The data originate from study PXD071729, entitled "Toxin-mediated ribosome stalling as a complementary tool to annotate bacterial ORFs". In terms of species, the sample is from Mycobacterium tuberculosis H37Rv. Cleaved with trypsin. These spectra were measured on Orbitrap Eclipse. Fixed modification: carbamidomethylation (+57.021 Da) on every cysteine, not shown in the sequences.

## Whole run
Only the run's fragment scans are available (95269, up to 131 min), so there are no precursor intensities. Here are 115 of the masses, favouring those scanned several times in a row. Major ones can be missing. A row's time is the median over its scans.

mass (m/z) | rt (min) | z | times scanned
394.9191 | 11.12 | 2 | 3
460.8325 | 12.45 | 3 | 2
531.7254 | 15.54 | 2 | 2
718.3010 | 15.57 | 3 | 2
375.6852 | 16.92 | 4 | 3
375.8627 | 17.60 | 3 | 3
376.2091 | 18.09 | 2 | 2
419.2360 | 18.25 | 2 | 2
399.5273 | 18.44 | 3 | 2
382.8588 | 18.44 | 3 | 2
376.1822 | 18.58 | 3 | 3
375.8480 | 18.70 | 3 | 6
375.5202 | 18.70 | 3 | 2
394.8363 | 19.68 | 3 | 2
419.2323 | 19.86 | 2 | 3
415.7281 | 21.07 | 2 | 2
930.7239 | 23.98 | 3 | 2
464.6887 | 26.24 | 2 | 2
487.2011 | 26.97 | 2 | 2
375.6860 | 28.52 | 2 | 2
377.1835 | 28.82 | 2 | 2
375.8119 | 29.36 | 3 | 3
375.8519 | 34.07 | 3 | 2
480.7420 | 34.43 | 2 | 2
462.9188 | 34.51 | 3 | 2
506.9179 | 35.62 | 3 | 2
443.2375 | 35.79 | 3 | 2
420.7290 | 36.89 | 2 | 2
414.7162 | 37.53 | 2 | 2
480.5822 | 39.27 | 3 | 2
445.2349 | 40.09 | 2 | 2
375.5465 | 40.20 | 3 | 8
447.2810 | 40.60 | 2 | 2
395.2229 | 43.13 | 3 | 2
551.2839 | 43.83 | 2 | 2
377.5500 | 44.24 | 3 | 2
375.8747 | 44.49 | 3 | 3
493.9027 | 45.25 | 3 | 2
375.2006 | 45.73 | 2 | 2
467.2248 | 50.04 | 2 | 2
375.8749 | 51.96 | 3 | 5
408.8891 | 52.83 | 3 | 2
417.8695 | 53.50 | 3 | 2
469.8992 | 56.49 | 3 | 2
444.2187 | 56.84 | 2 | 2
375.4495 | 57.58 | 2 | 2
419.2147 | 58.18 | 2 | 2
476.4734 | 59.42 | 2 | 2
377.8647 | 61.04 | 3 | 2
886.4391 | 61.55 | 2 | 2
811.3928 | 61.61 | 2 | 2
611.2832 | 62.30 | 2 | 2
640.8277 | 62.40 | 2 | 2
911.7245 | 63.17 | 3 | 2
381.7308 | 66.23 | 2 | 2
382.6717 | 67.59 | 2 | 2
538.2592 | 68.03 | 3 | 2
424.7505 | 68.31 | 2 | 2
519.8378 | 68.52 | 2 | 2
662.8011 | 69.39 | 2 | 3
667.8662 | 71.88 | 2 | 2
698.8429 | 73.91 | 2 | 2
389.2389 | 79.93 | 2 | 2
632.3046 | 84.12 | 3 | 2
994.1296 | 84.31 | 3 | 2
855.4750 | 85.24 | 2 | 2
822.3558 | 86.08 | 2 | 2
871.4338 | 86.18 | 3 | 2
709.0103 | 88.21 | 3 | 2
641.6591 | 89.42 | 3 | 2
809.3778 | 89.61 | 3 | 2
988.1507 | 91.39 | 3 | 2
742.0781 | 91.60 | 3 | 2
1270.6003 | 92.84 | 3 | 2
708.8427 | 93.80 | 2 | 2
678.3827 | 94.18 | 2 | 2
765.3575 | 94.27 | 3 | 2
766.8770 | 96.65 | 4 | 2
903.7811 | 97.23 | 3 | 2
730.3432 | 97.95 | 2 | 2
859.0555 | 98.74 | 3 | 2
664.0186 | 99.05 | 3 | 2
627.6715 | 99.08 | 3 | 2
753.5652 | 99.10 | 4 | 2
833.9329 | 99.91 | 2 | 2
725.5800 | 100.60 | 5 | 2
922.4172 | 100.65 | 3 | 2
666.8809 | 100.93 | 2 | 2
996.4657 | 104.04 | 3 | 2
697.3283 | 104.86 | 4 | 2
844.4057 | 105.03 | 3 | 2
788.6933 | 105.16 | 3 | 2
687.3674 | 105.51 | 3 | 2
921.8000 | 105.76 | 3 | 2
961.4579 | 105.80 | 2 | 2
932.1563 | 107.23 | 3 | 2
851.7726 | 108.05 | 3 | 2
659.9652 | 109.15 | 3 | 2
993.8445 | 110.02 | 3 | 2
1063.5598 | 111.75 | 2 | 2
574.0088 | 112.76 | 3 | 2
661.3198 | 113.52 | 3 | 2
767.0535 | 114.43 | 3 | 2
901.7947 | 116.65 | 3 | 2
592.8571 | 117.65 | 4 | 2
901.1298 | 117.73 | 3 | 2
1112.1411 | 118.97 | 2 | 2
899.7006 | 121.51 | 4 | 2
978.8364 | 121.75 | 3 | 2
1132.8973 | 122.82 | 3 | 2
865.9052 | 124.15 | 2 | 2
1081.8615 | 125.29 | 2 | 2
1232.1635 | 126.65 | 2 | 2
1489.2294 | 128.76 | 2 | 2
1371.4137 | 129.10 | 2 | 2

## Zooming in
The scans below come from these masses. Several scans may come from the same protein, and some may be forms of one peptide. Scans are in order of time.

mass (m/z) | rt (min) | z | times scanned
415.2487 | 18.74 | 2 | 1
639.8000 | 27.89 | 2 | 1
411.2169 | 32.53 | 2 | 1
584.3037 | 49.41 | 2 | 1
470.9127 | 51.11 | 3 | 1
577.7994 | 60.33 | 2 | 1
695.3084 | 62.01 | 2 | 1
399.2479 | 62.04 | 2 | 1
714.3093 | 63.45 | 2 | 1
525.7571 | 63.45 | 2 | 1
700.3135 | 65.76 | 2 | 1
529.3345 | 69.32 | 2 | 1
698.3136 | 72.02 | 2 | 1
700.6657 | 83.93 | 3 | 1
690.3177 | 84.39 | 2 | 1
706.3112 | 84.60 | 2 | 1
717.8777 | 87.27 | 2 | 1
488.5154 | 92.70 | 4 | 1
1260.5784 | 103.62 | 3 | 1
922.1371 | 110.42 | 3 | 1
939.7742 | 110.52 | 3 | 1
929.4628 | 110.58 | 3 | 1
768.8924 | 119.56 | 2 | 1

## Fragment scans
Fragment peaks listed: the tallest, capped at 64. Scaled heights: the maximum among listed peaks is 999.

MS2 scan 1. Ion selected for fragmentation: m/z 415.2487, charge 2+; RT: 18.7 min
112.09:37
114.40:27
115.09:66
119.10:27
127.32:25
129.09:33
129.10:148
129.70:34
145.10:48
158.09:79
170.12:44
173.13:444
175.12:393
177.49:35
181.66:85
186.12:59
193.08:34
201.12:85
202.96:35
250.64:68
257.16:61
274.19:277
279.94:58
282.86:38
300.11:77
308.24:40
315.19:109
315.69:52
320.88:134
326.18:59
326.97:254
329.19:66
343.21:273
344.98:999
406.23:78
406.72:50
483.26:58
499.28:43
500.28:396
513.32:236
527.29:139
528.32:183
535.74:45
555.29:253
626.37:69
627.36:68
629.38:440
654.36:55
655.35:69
Interpretation: SLTGKPAR
Posterior probability: 0.55
Close rivals: another sequence or form (0.45)
Identified fragments:
112.09: imm. R-NH3
158.09: y1-NH3
173.13: a2
175.12: y1
201.12: b2
315.19: y6^2+
326.18: y3-NH3
343.21: y3
528.32: y5
629.38: y6

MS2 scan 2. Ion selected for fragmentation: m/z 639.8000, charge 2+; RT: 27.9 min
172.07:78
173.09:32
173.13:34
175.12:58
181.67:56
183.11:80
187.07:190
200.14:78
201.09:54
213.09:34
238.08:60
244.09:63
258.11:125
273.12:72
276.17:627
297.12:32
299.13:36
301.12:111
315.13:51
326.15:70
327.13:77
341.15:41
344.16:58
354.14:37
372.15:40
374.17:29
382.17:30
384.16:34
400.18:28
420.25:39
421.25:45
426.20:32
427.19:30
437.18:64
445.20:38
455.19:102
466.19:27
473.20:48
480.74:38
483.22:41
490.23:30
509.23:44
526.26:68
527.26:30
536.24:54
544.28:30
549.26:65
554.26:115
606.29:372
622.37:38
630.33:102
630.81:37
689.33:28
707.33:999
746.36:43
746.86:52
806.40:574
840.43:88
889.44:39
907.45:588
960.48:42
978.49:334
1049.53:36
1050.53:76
Interpretation: GGGEATVTGSADTR
Posterior probability: 0.99
Identified fragments:
172.07: b3
173.09: AT internal
175.12: y1
187.07: GE internal
201.09: EA internal
244.09: GGE internal
258.11: GEA internal
273.12: a4
276.17: y2
301.12: b4
315.13: GGEA internal
344.16: a5
354.14: b5-H2O
372.15: b5
374.17: y3-NH3
445.20: y4-NH3
455.19: b6-H2O
473.20: b6
480.74: y10-H2O^2+
549.26: y5
606.29: y6
707.33: y7
806.40: y8
889.44: y9-H2O
907.45: y9
960.48: y10-H2O
978.49: y10

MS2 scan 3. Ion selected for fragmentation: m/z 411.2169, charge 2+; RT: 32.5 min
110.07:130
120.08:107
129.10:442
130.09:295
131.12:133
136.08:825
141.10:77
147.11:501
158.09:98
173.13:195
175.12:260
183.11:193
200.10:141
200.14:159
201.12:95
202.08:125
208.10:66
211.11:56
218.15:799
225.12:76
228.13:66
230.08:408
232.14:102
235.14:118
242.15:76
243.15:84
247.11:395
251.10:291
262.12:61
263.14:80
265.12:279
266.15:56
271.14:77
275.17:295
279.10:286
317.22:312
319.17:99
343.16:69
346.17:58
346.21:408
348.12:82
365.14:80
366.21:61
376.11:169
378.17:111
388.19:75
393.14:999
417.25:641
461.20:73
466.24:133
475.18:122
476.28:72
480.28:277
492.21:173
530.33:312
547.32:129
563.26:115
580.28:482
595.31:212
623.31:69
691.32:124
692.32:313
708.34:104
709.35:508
Interpretation: LQNFSGR
Posterior probability: 0.90
Identified fragments:
120.08: imm. F
158.09: y1-NH3
175.12: y1
225.12: b2-NH3
232.14: y2
242.15: b2
319.17: y3
466.24: y4
563.26: y5-NH3
580.28: y5
691.32: y6-NH3
708.34: y6
Likely interfering peptide: EYLAAGAK/2 at m/z 411.72, with y1 147.11, y2 218.15, y3 275.17, y4 346.21, y5 417.25, y6 530.33

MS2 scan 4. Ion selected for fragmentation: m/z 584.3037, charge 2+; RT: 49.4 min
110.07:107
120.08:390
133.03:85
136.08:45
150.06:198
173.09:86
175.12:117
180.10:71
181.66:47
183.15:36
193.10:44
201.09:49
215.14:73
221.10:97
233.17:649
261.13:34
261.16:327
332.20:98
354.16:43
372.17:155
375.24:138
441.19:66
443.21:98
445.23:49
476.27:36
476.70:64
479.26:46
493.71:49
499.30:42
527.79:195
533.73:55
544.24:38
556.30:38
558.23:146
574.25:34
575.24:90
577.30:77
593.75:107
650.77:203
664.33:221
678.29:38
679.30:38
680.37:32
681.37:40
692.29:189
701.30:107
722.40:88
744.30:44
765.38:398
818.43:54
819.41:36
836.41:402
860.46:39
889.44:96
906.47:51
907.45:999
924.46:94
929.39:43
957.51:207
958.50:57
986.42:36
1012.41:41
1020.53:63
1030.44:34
Interpretation: FLAATSSDTVR
Posterior probability: 0.99
Identified fragments:
120.08: imm. F
173.09: AT internal
175.12: y1
233.17: a2
261.16: b2
332.20: b3
375.24: y3
445.23: y9-H2O^2+
577.30: y5
664.33: y6
765.38: y7
836.41: y8
889.44: y9-H2O
907.45: y9
1020.53: y10

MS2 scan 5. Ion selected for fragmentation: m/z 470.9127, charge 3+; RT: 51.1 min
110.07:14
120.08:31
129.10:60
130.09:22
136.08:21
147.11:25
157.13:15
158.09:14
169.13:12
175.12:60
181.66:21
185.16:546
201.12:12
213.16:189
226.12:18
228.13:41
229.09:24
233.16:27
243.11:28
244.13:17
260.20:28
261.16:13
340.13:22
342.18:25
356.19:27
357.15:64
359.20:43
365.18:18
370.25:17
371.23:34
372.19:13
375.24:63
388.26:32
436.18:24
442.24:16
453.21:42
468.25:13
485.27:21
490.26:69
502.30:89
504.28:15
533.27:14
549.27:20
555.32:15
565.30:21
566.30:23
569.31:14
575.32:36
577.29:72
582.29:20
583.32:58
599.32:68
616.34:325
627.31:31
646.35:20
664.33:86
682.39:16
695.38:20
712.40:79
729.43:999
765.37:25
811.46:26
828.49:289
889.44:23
Against scan 4, this peptide measures about 243.12 Da heavier. Shared peaks include scan 4's y1, y3, y5, y6 and y7. Moved by the same mass: that scan's b2 to 504.28 (b4 here), b3 to 575.32 (b5 here).
Interpretation: DKFLAATSSDTVR
Posterior probability: 0.90
Identified fragments:
120.08: imm. F
158.09: y1-NH3
175.12: y1
226.12: b2-H2O
244.13: b2
375.24: y3
490.26: y4
504.28: b4
575.32: b5
577.29: y5
664.33: y6
765.37: y7
889.44: y9-H2O
Likely interfering peptide: IVINNQLK/2 at m/z 471.29, with y1 147.11, b2 213.16, y2 260.20, y3 388.26, y4 502.30, y5 616.34, b6 682.39, y6 729.43, y7 828.49

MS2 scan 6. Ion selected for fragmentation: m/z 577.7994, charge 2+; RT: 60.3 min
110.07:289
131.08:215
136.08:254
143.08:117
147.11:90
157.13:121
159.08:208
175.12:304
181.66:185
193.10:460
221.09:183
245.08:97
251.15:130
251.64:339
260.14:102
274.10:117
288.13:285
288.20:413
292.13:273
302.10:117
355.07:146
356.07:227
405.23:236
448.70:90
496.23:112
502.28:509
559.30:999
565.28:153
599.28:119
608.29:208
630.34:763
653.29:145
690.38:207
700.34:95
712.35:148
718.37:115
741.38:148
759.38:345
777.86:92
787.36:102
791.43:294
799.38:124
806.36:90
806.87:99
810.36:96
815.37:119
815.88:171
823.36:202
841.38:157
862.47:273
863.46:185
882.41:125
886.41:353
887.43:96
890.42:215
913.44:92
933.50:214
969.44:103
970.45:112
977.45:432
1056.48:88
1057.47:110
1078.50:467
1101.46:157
Interpretation: not identified
Some peaks fit a peptide that may have been co-isolated: TGDEIHTSMEAGPMVR/3 at m/z 577.60, with b2 159.08, y1 175.12, b3 274.10, y3 405.23, y4 502.28, y5 559.30, y6 630.34, b6 653.29, y7 759.38, y8 890.42, y9 977.45, y10 1078.50

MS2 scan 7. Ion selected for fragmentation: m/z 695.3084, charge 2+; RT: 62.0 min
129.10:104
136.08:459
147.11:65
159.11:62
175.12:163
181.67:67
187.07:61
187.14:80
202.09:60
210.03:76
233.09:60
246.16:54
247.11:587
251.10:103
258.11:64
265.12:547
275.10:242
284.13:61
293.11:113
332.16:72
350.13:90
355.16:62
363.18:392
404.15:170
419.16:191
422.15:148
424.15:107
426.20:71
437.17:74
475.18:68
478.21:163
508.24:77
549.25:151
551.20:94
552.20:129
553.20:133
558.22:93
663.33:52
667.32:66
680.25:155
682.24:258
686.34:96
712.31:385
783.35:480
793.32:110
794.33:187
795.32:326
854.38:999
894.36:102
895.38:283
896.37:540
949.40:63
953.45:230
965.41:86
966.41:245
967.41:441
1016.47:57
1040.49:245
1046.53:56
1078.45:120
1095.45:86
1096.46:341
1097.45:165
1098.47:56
Interpretation: ADYSVAAYAN(+0.98)GMR
Posterior probability: 0.99
Identified fragments:
136.08: imm. Y
175.12: y1
187.07: b2
350.13: b3
363.18: y3
419.16: b4-H2O
437.17: b4
478.21: y4
549.25: y5
712.31: y6
783.35: y7
854.38: y8
953.45: y9
1040.49: y10

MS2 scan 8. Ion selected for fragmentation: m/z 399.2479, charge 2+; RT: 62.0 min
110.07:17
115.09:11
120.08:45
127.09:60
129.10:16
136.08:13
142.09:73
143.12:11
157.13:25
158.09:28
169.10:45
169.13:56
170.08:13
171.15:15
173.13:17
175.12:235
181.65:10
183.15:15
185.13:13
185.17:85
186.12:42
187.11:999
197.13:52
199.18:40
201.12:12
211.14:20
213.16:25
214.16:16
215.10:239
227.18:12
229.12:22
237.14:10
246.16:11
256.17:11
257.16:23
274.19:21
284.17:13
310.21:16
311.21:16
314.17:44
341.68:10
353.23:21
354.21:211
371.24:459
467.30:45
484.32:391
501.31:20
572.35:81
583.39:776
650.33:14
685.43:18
Interpretation: DVVLPVR
Posterior probability: 0.99
Identified fragments:
158.09: y1-NH3
169.13: PV-CO internal
175.12: y1
183.15: LP-CO internal
185.17: VL-CO internal
187.11: a2
197.13: PV internal
211.14: LP internal
213.16: VL internal
215.10: b2
257.16: y2-NH3
274.19: y2
310.21: VLP internal
314.17: b3
353.23: y3-H2O
354.21: y3-NH3
371.24: y3
467.30: y4-NH3
484.32: y4
583.39: y5

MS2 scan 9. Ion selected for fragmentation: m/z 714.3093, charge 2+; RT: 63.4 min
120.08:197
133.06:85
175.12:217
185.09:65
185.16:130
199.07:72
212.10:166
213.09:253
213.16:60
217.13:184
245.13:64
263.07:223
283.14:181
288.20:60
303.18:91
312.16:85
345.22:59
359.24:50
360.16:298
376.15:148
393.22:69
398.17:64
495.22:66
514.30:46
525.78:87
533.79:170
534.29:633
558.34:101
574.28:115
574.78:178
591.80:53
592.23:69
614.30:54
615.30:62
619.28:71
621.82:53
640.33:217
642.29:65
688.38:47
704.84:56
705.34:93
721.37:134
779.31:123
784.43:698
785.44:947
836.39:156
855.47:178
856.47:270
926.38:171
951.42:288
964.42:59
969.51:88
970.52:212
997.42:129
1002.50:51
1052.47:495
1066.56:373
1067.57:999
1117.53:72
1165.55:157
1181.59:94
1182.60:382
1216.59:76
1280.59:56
Interpretation: M(+15.99)DLTDDSW(+31.99)AAVR
Posterior probability: 0.85
Close rivals: another sequence or form (0.15)
Identified fragments:
175.12: y1
199.07: b2-CH4SO
263.07: b2
312.16: b3-CH4SO
345.22: y3
376.15: b3
574.28: y10-H2O^2+
592.23: b5
721.37: y6
836.39: y7
951.42: y8
1052.47: y9
1165.55: y10
1280.59: y11

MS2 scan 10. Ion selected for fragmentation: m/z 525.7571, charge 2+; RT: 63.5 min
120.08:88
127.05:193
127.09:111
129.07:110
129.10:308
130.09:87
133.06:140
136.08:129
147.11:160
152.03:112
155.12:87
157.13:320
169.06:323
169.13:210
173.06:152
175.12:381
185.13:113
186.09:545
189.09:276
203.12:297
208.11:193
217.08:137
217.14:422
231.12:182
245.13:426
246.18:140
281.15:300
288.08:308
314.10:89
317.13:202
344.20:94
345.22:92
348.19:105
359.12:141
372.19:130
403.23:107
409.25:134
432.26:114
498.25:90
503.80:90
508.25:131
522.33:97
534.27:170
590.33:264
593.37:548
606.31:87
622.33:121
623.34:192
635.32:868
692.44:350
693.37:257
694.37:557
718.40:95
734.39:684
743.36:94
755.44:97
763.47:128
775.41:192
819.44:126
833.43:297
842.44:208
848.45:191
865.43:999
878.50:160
Interpretation: GQMVTMLDR
Posterior probability: 0.99
Identified fragments:
169.06: b2-NH3
175.12: y1
186.09: b2
317.13: b3
403.23: y3
534.27: y4
635.32: y5
734.39: y6
743.36: b7-H2O
865.43: y7

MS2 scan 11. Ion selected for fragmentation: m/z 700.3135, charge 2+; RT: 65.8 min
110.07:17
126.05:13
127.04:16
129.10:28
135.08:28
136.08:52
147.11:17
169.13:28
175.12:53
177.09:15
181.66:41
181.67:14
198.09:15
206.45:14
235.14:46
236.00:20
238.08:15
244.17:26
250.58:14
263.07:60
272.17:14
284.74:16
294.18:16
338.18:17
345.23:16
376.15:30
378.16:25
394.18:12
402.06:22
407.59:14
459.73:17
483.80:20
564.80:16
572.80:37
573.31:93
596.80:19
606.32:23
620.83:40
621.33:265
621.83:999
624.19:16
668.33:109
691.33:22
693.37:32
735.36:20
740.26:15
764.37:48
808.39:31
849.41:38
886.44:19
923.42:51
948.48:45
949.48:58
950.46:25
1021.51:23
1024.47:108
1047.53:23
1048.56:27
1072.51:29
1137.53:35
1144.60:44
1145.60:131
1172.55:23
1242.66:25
Interpretation: M(+15.99)DLTDDSW(+3.99)AAVR
Posterior probability: 0.40
Close rivals: another sequence or form (0.60)
Identified fragments:
175.12: y1
263.07: b2
338.18: y6-H2O^2+
345.23: y3
376.15: b3
693.37: y6
808.39: y7
923.42: y8
1024.47: y9
1137.53: y10

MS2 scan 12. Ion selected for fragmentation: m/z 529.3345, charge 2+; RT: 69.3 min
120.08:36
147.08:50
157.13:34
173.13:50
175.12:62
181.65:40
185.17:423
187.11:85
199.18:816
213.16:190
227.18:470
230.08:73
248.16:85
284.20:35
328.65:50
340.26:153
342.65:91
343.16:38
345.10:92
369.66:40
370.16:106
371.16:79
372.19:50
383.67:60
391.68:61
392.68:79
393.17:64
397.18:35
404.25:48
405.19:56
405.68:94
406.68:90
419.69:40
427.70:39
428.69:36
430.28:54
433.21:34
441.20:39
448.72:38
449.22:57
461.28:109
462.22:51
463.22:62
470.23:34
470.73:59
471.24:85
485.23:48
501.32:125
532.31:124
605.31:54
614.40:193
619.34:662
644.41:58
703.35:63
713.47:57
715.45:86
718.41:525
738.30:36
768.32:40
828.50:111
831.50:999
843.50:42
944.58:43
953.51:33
Interpretation: LILVSAGGVTK
Posterior probability: 0.99
Identified fragments:
185.17: LV-CO internal
187.11: VS internal
199.18: a2
213.16: LV internal
227.18: b2
248.16: y2
340.26: b3
404.25: y4
461.28: y5
532.31: y6
619.34: y7
718.41: y8
831.50: y9
944.58: y10
Likely interfering peptide: NDDVLAGVVR/2 at m/z 529.29, with y1 175.12, b2 230.08, b3 345.10, y4 430.28, y5 501.32, y6 614.40, y7 713.47, y8 828.50

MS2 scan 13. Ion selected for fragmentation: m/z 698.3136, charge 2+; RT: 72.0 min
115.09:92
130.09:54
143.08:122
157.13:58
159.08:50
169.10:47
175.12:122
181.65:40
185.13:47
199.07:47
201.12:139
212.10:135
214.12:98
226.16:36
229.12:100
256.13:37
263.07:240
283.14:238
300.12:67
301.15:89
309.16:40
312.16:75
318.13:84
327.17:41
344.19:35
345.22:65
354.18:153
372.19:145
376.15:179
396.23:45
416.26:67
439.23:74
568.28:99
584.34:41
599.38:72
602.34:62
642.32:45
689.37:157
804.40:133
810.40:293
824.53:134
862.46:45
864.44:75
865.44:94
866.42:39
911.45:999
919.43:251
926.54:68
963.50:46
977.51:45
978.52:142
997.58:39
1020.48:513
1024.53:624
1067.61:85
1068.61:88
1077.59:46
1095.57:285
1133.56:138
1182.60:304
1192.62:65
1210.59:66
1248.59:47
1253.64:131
Against scan 9, the neutral mass is about 31.99 Da lighter. Shared peaks include scan 9's b2, b3, y1 and y3. Moved by the same mass: that scan's y6 to 689.37, y7 to 804.40, y8 to 919.43, y9 to 1020.48, y10 to 1133.56.
Interpretation: M(+15.99)DLTDDSWAAVR
Posterior probability: 0.99
Identified fragments:
175.12: y1
199.07: b2-CH4SO
263.07: b2
312.16: b3-CH4SO
345.22: y3
376.15: b3
416.26: y4
602.34: y5
689.37: y6
804.40: y7
919.43: y8
1020.48: y9
1133.56: y10
1248.59: y11

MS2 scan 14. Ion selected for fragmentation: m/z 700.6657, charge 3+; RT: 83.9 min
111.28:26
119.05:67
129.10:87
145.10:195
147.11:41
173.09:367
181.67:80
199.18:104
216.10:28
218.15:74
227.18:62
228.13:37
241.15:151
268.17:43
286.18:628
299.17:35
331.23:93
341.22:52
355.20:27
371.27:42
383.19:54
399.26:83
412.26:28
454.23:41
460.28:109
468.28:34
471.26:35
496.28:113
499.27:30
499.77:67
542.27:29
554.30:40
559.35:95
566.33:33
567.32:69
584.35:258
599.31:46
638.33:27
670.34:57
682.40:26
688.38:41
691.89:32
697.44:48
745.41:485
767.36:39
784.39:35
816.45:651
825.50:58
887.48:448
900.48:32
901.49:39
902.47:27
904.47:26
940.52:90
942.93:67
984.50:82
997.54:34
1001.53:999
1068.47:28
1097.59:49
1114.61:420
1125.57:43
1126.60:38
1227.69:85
Interpretation: SKPGDWYVVHSYAGYENK
Posterior probability: 0.60
Close rivals: another sequence or form (0.40)
Identified fragments:
129.10: y1-H2O
147.11: y1
942.93: y16^2+
1068.47: y9
Likely interfering peptide: TALLNAAGEVELAK/2 at m/z 700.39, with b2 173.09, y2 218.15, b3 286.18, y3 331.23, b4 399.26, y4 460.28, y5 559.35, y6 688.38, y7 745.41, y8 816.45, y9 887.48, y10 1001.53, y11 1114.61, y12 1227.69

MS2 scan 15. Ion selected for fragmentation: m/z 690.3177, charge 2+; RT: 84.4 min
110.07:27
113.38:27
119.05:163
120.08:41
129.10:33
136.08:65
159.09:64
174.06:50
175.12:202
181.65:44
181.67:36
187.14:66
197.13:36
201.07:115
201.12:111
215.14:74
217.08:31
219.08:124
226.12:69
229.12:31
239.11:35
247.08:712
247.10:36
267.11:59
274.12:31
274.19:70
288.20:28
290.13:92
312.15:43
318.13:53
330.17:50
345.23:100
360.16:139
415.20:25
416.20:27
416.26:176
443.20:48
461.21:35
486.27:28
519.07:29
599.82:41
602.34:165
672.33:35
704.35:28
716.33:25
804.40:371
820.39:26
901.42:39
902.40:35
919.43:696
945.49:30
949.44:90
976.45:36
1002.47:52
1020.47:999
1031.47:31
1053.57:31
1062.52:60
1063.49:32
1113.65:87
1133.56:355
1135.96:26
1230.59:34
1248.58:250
Against scan 13, this peptide measures about 15.99 Da lighter. The peaks in common include that scan's y3, y4, y5, y7, y8, y9, y10 and y11. Shifted by that mass: that scan's b2 to 247.08, b3 to 360.16.
Interpretation: MDLTDDSWAAVR
Posterior probability: 0.99
Identified fragments:
159.09: imm. W
175.12: y1
187.14: LT-CO internal
197.13: LT-H2O internal
201.12: DL-CO internal
215.14: LT internal
217.08: TD internal
219.08: a2
229.12: DL internal
247.08: b2
274.12: SW internal
274.19: y2
312.15: DLT-H2O internal
330.17: DLT internal
345.23: y3
360.16: b3
416.26: y4
443.20: b4-H2O
461.21: b4
602.34: y5
804.40: y7
901.42: y8-H2O
902.40: y8-NH3
919.43: y8
1002.47: y9-H2O
1020.47: y9
1133.56: y10
1230.59: y11-H2O
1248.58: y11

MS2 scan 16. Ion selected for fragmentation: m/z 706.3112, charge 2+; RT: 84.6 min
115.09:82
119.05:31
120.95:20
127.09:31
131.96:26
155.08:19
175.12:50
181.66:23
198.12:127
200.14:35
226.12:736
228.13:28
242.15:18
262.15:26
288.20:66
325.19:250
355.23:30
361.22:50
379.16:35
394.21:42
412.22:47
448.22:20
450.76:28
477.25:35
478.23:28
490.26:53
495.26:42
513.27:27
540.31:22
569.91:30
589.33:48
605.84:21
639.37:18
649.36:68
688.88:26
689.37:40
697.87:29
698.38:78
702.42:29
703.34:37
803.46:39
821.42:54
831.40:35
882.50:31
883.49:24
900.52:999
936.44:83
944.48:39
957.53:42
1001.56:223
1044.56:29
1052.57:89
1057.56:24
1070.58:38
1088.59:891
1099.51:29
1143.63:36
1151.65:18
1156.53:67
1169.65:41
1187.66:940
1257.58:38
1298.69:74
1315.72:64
Interpretation: unidentified

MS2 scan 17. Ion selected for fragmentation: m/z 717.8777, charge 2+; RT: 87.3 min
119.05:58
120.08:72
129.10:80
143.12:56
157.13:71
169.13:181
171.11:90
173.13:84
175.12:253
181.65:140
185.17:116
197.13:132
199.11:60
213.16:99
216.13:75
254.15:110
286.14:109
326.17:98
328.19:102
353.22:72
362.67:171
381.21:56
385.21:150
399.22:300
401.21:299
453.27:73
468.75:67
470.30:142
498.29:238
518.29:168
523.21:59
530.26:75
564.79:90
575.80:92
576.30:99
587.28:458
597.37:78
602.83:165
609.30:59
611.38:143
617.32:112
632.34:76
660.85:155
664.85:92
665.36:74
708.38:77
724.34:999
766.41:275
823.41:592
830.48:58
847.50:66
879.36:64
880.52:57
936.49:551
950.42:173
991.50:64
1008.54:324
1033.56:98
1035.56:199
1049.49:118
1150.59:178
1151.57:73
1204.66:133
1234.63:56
Interpretation: ETPVELTFGQVSK
Posterior probability: 0.90
Identified fragments:
120.08: imm. F
129.10: y1-H2O
216.13: y2-H2O
518.29: y5
602.83: y11^2+
665.36: y6
766.41: y7
991.50: y9-NH3
1008.54: y9
1204.66: y11
Likely interfering peptide: LGLDVLVHGEPER/2 at m/z 717.39, with b2 171.11, y1 175.12, b4 399.22, y3 401.21, b5 498.29, y4 530.26, y5 587.28, b6 611.38, y6 724.34, y7 823.41, y8 936.49, b10 1033.56, y9 1035.56, y10 1150.59

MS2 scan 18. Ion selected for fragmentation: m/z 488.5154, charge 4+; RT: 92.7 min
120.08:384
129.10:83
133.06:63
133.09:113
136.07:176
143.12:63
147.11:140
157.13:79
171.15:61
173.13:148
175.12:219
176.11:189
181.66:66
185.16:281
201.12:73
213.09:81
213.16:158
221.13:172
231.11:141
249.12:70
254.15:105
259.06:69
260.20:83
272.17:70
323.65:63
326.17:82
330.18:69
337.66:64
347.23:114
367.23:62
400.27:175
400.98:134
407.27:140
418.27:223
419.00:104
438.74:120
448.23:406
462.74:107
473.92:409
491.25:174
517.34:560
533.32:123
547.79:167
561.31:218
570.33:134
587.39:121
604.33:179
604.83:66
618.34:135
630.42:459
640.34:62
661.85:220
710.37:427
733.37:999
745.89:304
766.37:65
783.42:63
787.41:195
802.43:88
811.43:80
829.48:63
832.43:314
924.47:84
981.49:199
Interpretation: FTVIAPDLLGHGQSDKPR
Posterior probability: 0.99
Identified fragments:
120.08: imm. F
175.12: y1
221.13: a2
231.11: b2-H2O
249.12: b2
272.17: y2
326.17: PDL internal
330.18: b3-H2O
400.27: y3
473.92: y13^3+
491.25: y9^2+
547.79: y10^2+
604.33: y11^2+
661.85: y12^2+
710.37: y13^2+
745.89: y14^2+
787.41: y7
802.43: y15^2+
924.47: y8
981.49: y9
Likely interfering peptide: RYAGIGDVIVATVK/3 at m/z 487.95, with y1 147.11, y3 347.23, y4 418.27, b4 448.23, y5 517.34, b5 561.31, b6 618.34, y6 630.42, b7 733.37, b8 832.43

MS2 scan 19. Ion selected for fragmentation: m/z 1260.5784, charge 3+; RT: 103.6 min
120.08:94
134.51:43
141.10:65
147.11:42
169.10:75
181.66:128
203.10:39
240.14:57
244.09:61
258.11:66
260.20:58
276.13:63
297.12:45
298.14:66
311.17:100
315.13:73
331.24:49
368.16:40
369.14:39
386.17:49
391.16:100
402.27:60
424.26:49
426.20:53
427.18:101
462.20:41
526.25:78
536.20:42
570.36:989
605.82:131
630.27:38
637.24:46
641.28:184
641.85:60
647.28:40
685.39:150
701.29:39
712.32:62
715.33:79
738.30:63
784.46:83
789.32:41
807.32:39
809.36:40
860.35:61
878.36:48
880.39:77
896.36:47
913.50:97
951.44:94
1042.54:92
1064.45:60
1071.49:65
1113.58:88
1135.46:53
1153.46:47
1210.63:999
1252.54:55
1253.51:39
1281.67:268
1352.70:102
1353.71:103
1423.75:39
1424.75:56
Interpretation: TTFDGDTSAGEAVDLTEANAFQDAAAPAEEVDPAAALK
Posterior probability: 0.90
Identified fragments:
120.08: imm. F
141.10: AP-CO internal
147.11: y1
169.10: AP internal
203.10: b2
240.14: AAP internal
244.09: QD internal
258.11: AGE internal
260.20: y2
276.13: FQ internal
297.12: EAN-H2O internal
298.14: PAE internal
311.17: AAAP internal
315.13: EAN internal
331.24: y3
386.17: EANA internal
391.16: FQD internal
402.27: y4
424.26: PAAAL internal
427.18: PAEE internal
462.20: AFQD internal
526.25: PAEEV internal
570.36: y6
605.82: y12^2+
637.24: b6
641.28: PAEEVD internal
685.39: y7
738.30: b7
784.46: y8
807.32: b8-H2O
878.36: b9-H2O
896.36: b9
913.50: y9
1042.54: y10
1113.58: y11
1135.46: b12-H2O
1153.46: b12
1210.63: y12
1252.54: b13
1281.67: y13
1352.70: y14
1353.71: y14 isotope
1423.75: y15
1424.75: y15 isotope

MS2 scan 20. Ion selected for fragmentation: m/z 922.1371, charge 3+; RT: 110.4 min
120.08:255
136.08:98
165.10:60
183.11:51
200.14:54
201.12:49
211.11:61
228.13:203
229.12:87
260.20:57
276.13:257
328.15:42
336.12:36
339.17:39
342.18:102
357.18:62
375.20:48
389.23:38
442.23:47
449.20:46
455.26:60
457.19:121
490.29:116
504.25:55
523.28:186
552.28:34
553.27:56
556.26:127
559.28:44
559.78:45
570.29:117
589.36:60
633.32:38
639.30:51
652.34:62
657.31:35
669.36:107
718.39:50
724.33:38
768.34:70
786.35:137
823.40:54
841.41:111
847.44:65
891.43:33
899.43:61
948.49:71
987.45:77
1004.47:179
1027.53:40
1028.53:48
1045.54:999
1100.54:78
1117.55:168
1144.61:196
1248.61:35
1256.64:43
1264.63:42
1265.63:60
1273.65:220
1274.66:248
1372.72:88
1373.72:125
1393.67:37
Interpretation: VQNLDVGDYIFQVEVPTEEVTEIK
Posterior probability: 0.99
Identified fragments:
120.08: imm. F
136.08: imm. Y
183.11: VT-H2O internal
200.14: a2
201.12: VT internal
211.11: b2-NH3
228.13: b2
229.12: LD internal
260.20: y2
276.13: FQ internal
328.15: PTE internal
336.12: GDY internal
339.17: QVE-H2O internal
342.18: b3
357.18: QVE internal
375.20: FQV internal
442.23: NLDV internal
449.20: GDYI internal
455.26: b4
457.19: PTEE internal
490.29: y4
504.25: FQVE internal
523.28: y9^2+
552.28: b5-H2O
553.27: b5-NH3
556.26: PTEEV internal
570.29: b5
589.36: y5
652.34: b6-NH3
657.31: PTEEVT internal
669.36: b6
718.39: y6
823.40: b8-H2O
841.41: b8
847.44: y7
948.49: y8
987.45: b9-NH3
1004.47: b9
1027.53: y9-H2O
1028.53: y9-NH3
1045.54: y9
1100.54: b10-NH3
1117.55: b10
1144.61: y10
1264.63: b11
1265.63: b11 isotope
1273.65: y11
1274.66: y11 isotope
1372.72: y12
1373.72: y12 isotope

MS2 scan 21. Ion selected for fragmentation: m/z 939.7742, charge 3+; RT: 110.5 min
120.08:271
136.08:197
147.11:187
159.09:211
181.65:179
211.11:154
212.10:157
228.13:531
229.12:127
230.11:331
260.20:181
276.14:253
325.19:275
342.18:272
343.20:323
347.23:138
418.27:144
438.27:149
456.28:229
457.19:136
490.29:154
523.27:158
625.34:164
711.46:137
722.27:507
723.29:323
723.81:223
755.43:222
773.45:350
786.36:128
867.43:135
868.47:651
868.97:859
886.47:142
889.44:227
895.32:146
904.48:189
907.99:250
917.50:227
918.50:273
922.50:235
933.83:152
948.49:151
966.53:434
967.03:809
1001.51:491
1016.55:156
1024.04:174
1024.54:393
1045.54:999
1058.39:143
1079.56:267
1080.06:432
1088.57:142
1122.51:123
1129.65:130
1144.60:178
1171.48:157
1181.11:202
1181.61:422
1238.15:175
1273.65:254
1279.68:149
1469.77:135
Interpretation: VQNLDVGDYIFQVEVPTEEVTEIK and an iron(III) ion in place of three protons (+52.911 Da), position not fixed by the fragments
Posterior probability: 0.40
Close rivals: another sequence or form (0.60)
Identified fragments:
120.08: imm. F
136.08: imm. Y
147.11: y1
211.11: b2-NH3
228.13: b2
260.20: y2
342.18: b3
457.19: PTEE internal
490.29: y4
523.27: y9^2+
722.27: b6
948.49: y8
1045.54: y9
1144.60: y10
1273.65: y11

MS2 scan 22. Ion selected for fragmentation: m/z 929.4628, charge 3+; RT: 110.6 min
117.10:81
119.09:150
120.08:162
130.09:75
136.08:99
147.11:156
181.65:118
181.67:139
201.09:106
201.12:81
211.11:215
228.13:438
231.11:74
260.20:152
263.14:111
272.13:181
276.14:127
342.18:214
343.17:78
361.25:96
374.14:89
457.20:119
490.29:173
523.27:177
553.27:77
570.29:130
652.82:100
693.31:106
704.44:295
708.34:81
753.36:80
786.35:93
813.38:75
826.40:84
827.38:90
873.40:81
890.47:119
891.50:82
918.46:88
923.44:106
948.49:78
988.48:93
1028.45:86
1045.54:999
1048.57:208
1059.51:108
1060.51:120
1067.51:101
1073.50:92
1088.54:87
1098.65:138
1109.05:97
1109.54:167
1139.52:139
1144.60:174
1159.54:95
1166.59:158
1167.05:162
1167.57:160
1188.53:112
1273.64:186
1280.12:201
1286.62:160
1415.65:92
Compared with scan 20, this peptide measures about 21.98 Da heavier. The peaks in common include that scan's b5, y2, y4, y8, y9, y9^2+, y10 and y11. Moved by the same mass: that scan's b10 to 1139.52, b11 to 1286.62.
Interpretation: VQNLDVGDYIFQVEVPTEEVTEIK with a sodium ion in place of a proton (+21.982 Da) (unlocalised)
Posterior probability: 0.90
Identified fragments:
120.08: imm. F
130.09: y1-NH3
136.08: imm. Y
147.11: y1
201.12: VT internal
211.11: b2-NH3
228.13: b2
260.20: y2
272.13: DVG internal
276.14: FQ internal
342.18: b3
490.29: y4
523.27: y9^2+
553.27: b5-NH3
570.29: b5
923.44: parent-H2O^3+
948.49: y8
1045.54: y9
1059.51: y18^2+
1109.05: y19^2+
1109.54: y19^2+ isotope
1139.52: b10
1144.60: y10
1273.64: y11
1280.12: y22^2+
1286.62: b11

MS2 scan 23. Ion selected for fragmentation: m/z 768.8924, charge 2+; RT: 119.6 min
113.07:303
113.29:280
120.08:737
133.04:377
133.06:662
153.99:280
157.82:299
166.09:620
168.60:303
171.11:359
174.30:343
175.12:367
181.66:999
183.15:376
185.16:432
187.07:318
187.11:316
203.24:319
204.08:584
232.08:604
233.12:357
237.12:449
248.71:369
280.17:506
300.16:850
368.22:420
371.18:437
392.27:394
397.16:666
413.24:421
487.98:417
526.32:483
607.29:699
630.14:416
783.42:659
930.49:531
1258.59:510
Interpretation: VAELLGAEFPICAF
Posterior probability: 0.99
Identified fragments:
120.08: imm. F
133.04: imm. C(cam)
166.09: y1
171.11: b2
237.12: y2
300.16: b3
397.16: y3
413.24: b4
526.32: b5
607.29: y5
783.42: b8
930.49: b9

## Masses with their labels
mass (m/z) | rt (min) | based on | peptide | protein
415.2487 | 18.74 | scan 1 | SLTGKPAR (uncertain) | Rv1533, if the peptide is right
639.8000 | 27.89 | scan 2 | GGGEATVTGSADTR | Rv2715
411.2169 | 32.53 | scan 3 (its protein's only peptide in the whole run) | LQNFSGR | Secreted protein (I6XHD1) (rests on one peptide)
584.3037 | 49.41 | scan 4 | FLAATSSDTVR | Rv1533
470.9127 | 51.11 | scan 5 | DKFLAATSSDTVR | Rv1533
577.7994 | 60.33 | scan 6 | unlabelled | -
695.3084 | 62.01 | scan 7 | ADYSVAAYAN(+0.98)GMR | Rv2715
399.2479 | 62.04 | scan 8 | DVVLPVR | Rv2715
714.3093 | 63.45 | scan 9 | M(+15.99)DLTDDSW(+31.99)AAVR | nusG
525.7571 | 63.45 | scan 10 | GQMVTMLDR | Rv2715
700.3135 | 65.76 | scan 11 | M(+15.99)DLTDDSW(+3.99)AAVR (only a guess) | nusG, if the peptide is right
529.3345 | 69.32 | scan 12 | LILVSAGGVTK | Rv2715
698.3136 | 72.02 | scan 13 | M(+15.99)DLTDDSWAAVR | nusG
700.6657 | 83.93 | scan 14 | SKPGDWYVVHSYAGYENK (uncertain) | nusG, if the peptide is right
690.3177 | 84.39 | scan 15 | MDLTDDSWAAVR | nusG
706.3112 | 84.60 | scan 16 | unlabelled | -
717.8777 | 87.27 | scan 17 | ETPVELTFGQVSK | nusG
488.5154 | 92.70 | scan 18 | FTVIAPDLLGHGQSDKPR | Rv2715
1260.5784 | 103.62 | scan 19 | TTFDGDTSAGEAVDLTEANAFQDAAAPAEEVDPAAALK | nusG
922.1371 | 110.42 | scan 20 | VQNLDVGDYIFQVEVPTEEVTEIK | nusG
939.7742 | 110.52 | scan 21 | VQNLDVGDYIFQVEVPTEEVTEIK and an iron(III) ion in place of three protons (+52.911 Da), position not fixed by the fragments (only a guess) | nusG, if the peptide is right
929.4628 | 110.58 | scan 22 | VQNLDVGDYIFQVEVPTEEVTEIK, carrying a sodium ion in place of a proton (+21.982 Da) at an undetermined site | nusG
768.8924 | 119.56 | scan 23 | VAELLGAEFPICAF | Rv1533

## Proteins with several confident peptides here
- Scans 2, 7, 8, 10, 12 and 18: 6 peptides of Uncharacterized protein Rv2715 (Rv2715, P9WNH3). These scans cover residues 64-94, 131-141, 222-230, 247-253 and 313-326 of its 341 residues.
- Scans 4, 5 and 23: 3 peptides of Putative monooxygenase Rv1533 (Rv1533, O06179). These scans cover residues 5-18 and 262-274 of its 375 residues. Scan 1 may belong here too.
- Scans 9, 13, 15, 17, 19, 20 and 22: 4 peptides of Transcription termination/antitermination protein NusG (nusG, P9WIU9). These scans cover residues 2-39, 70-93, 113-124 and 225-237 of its 238 residues. Scans 11, 14 and 21 may belong here too.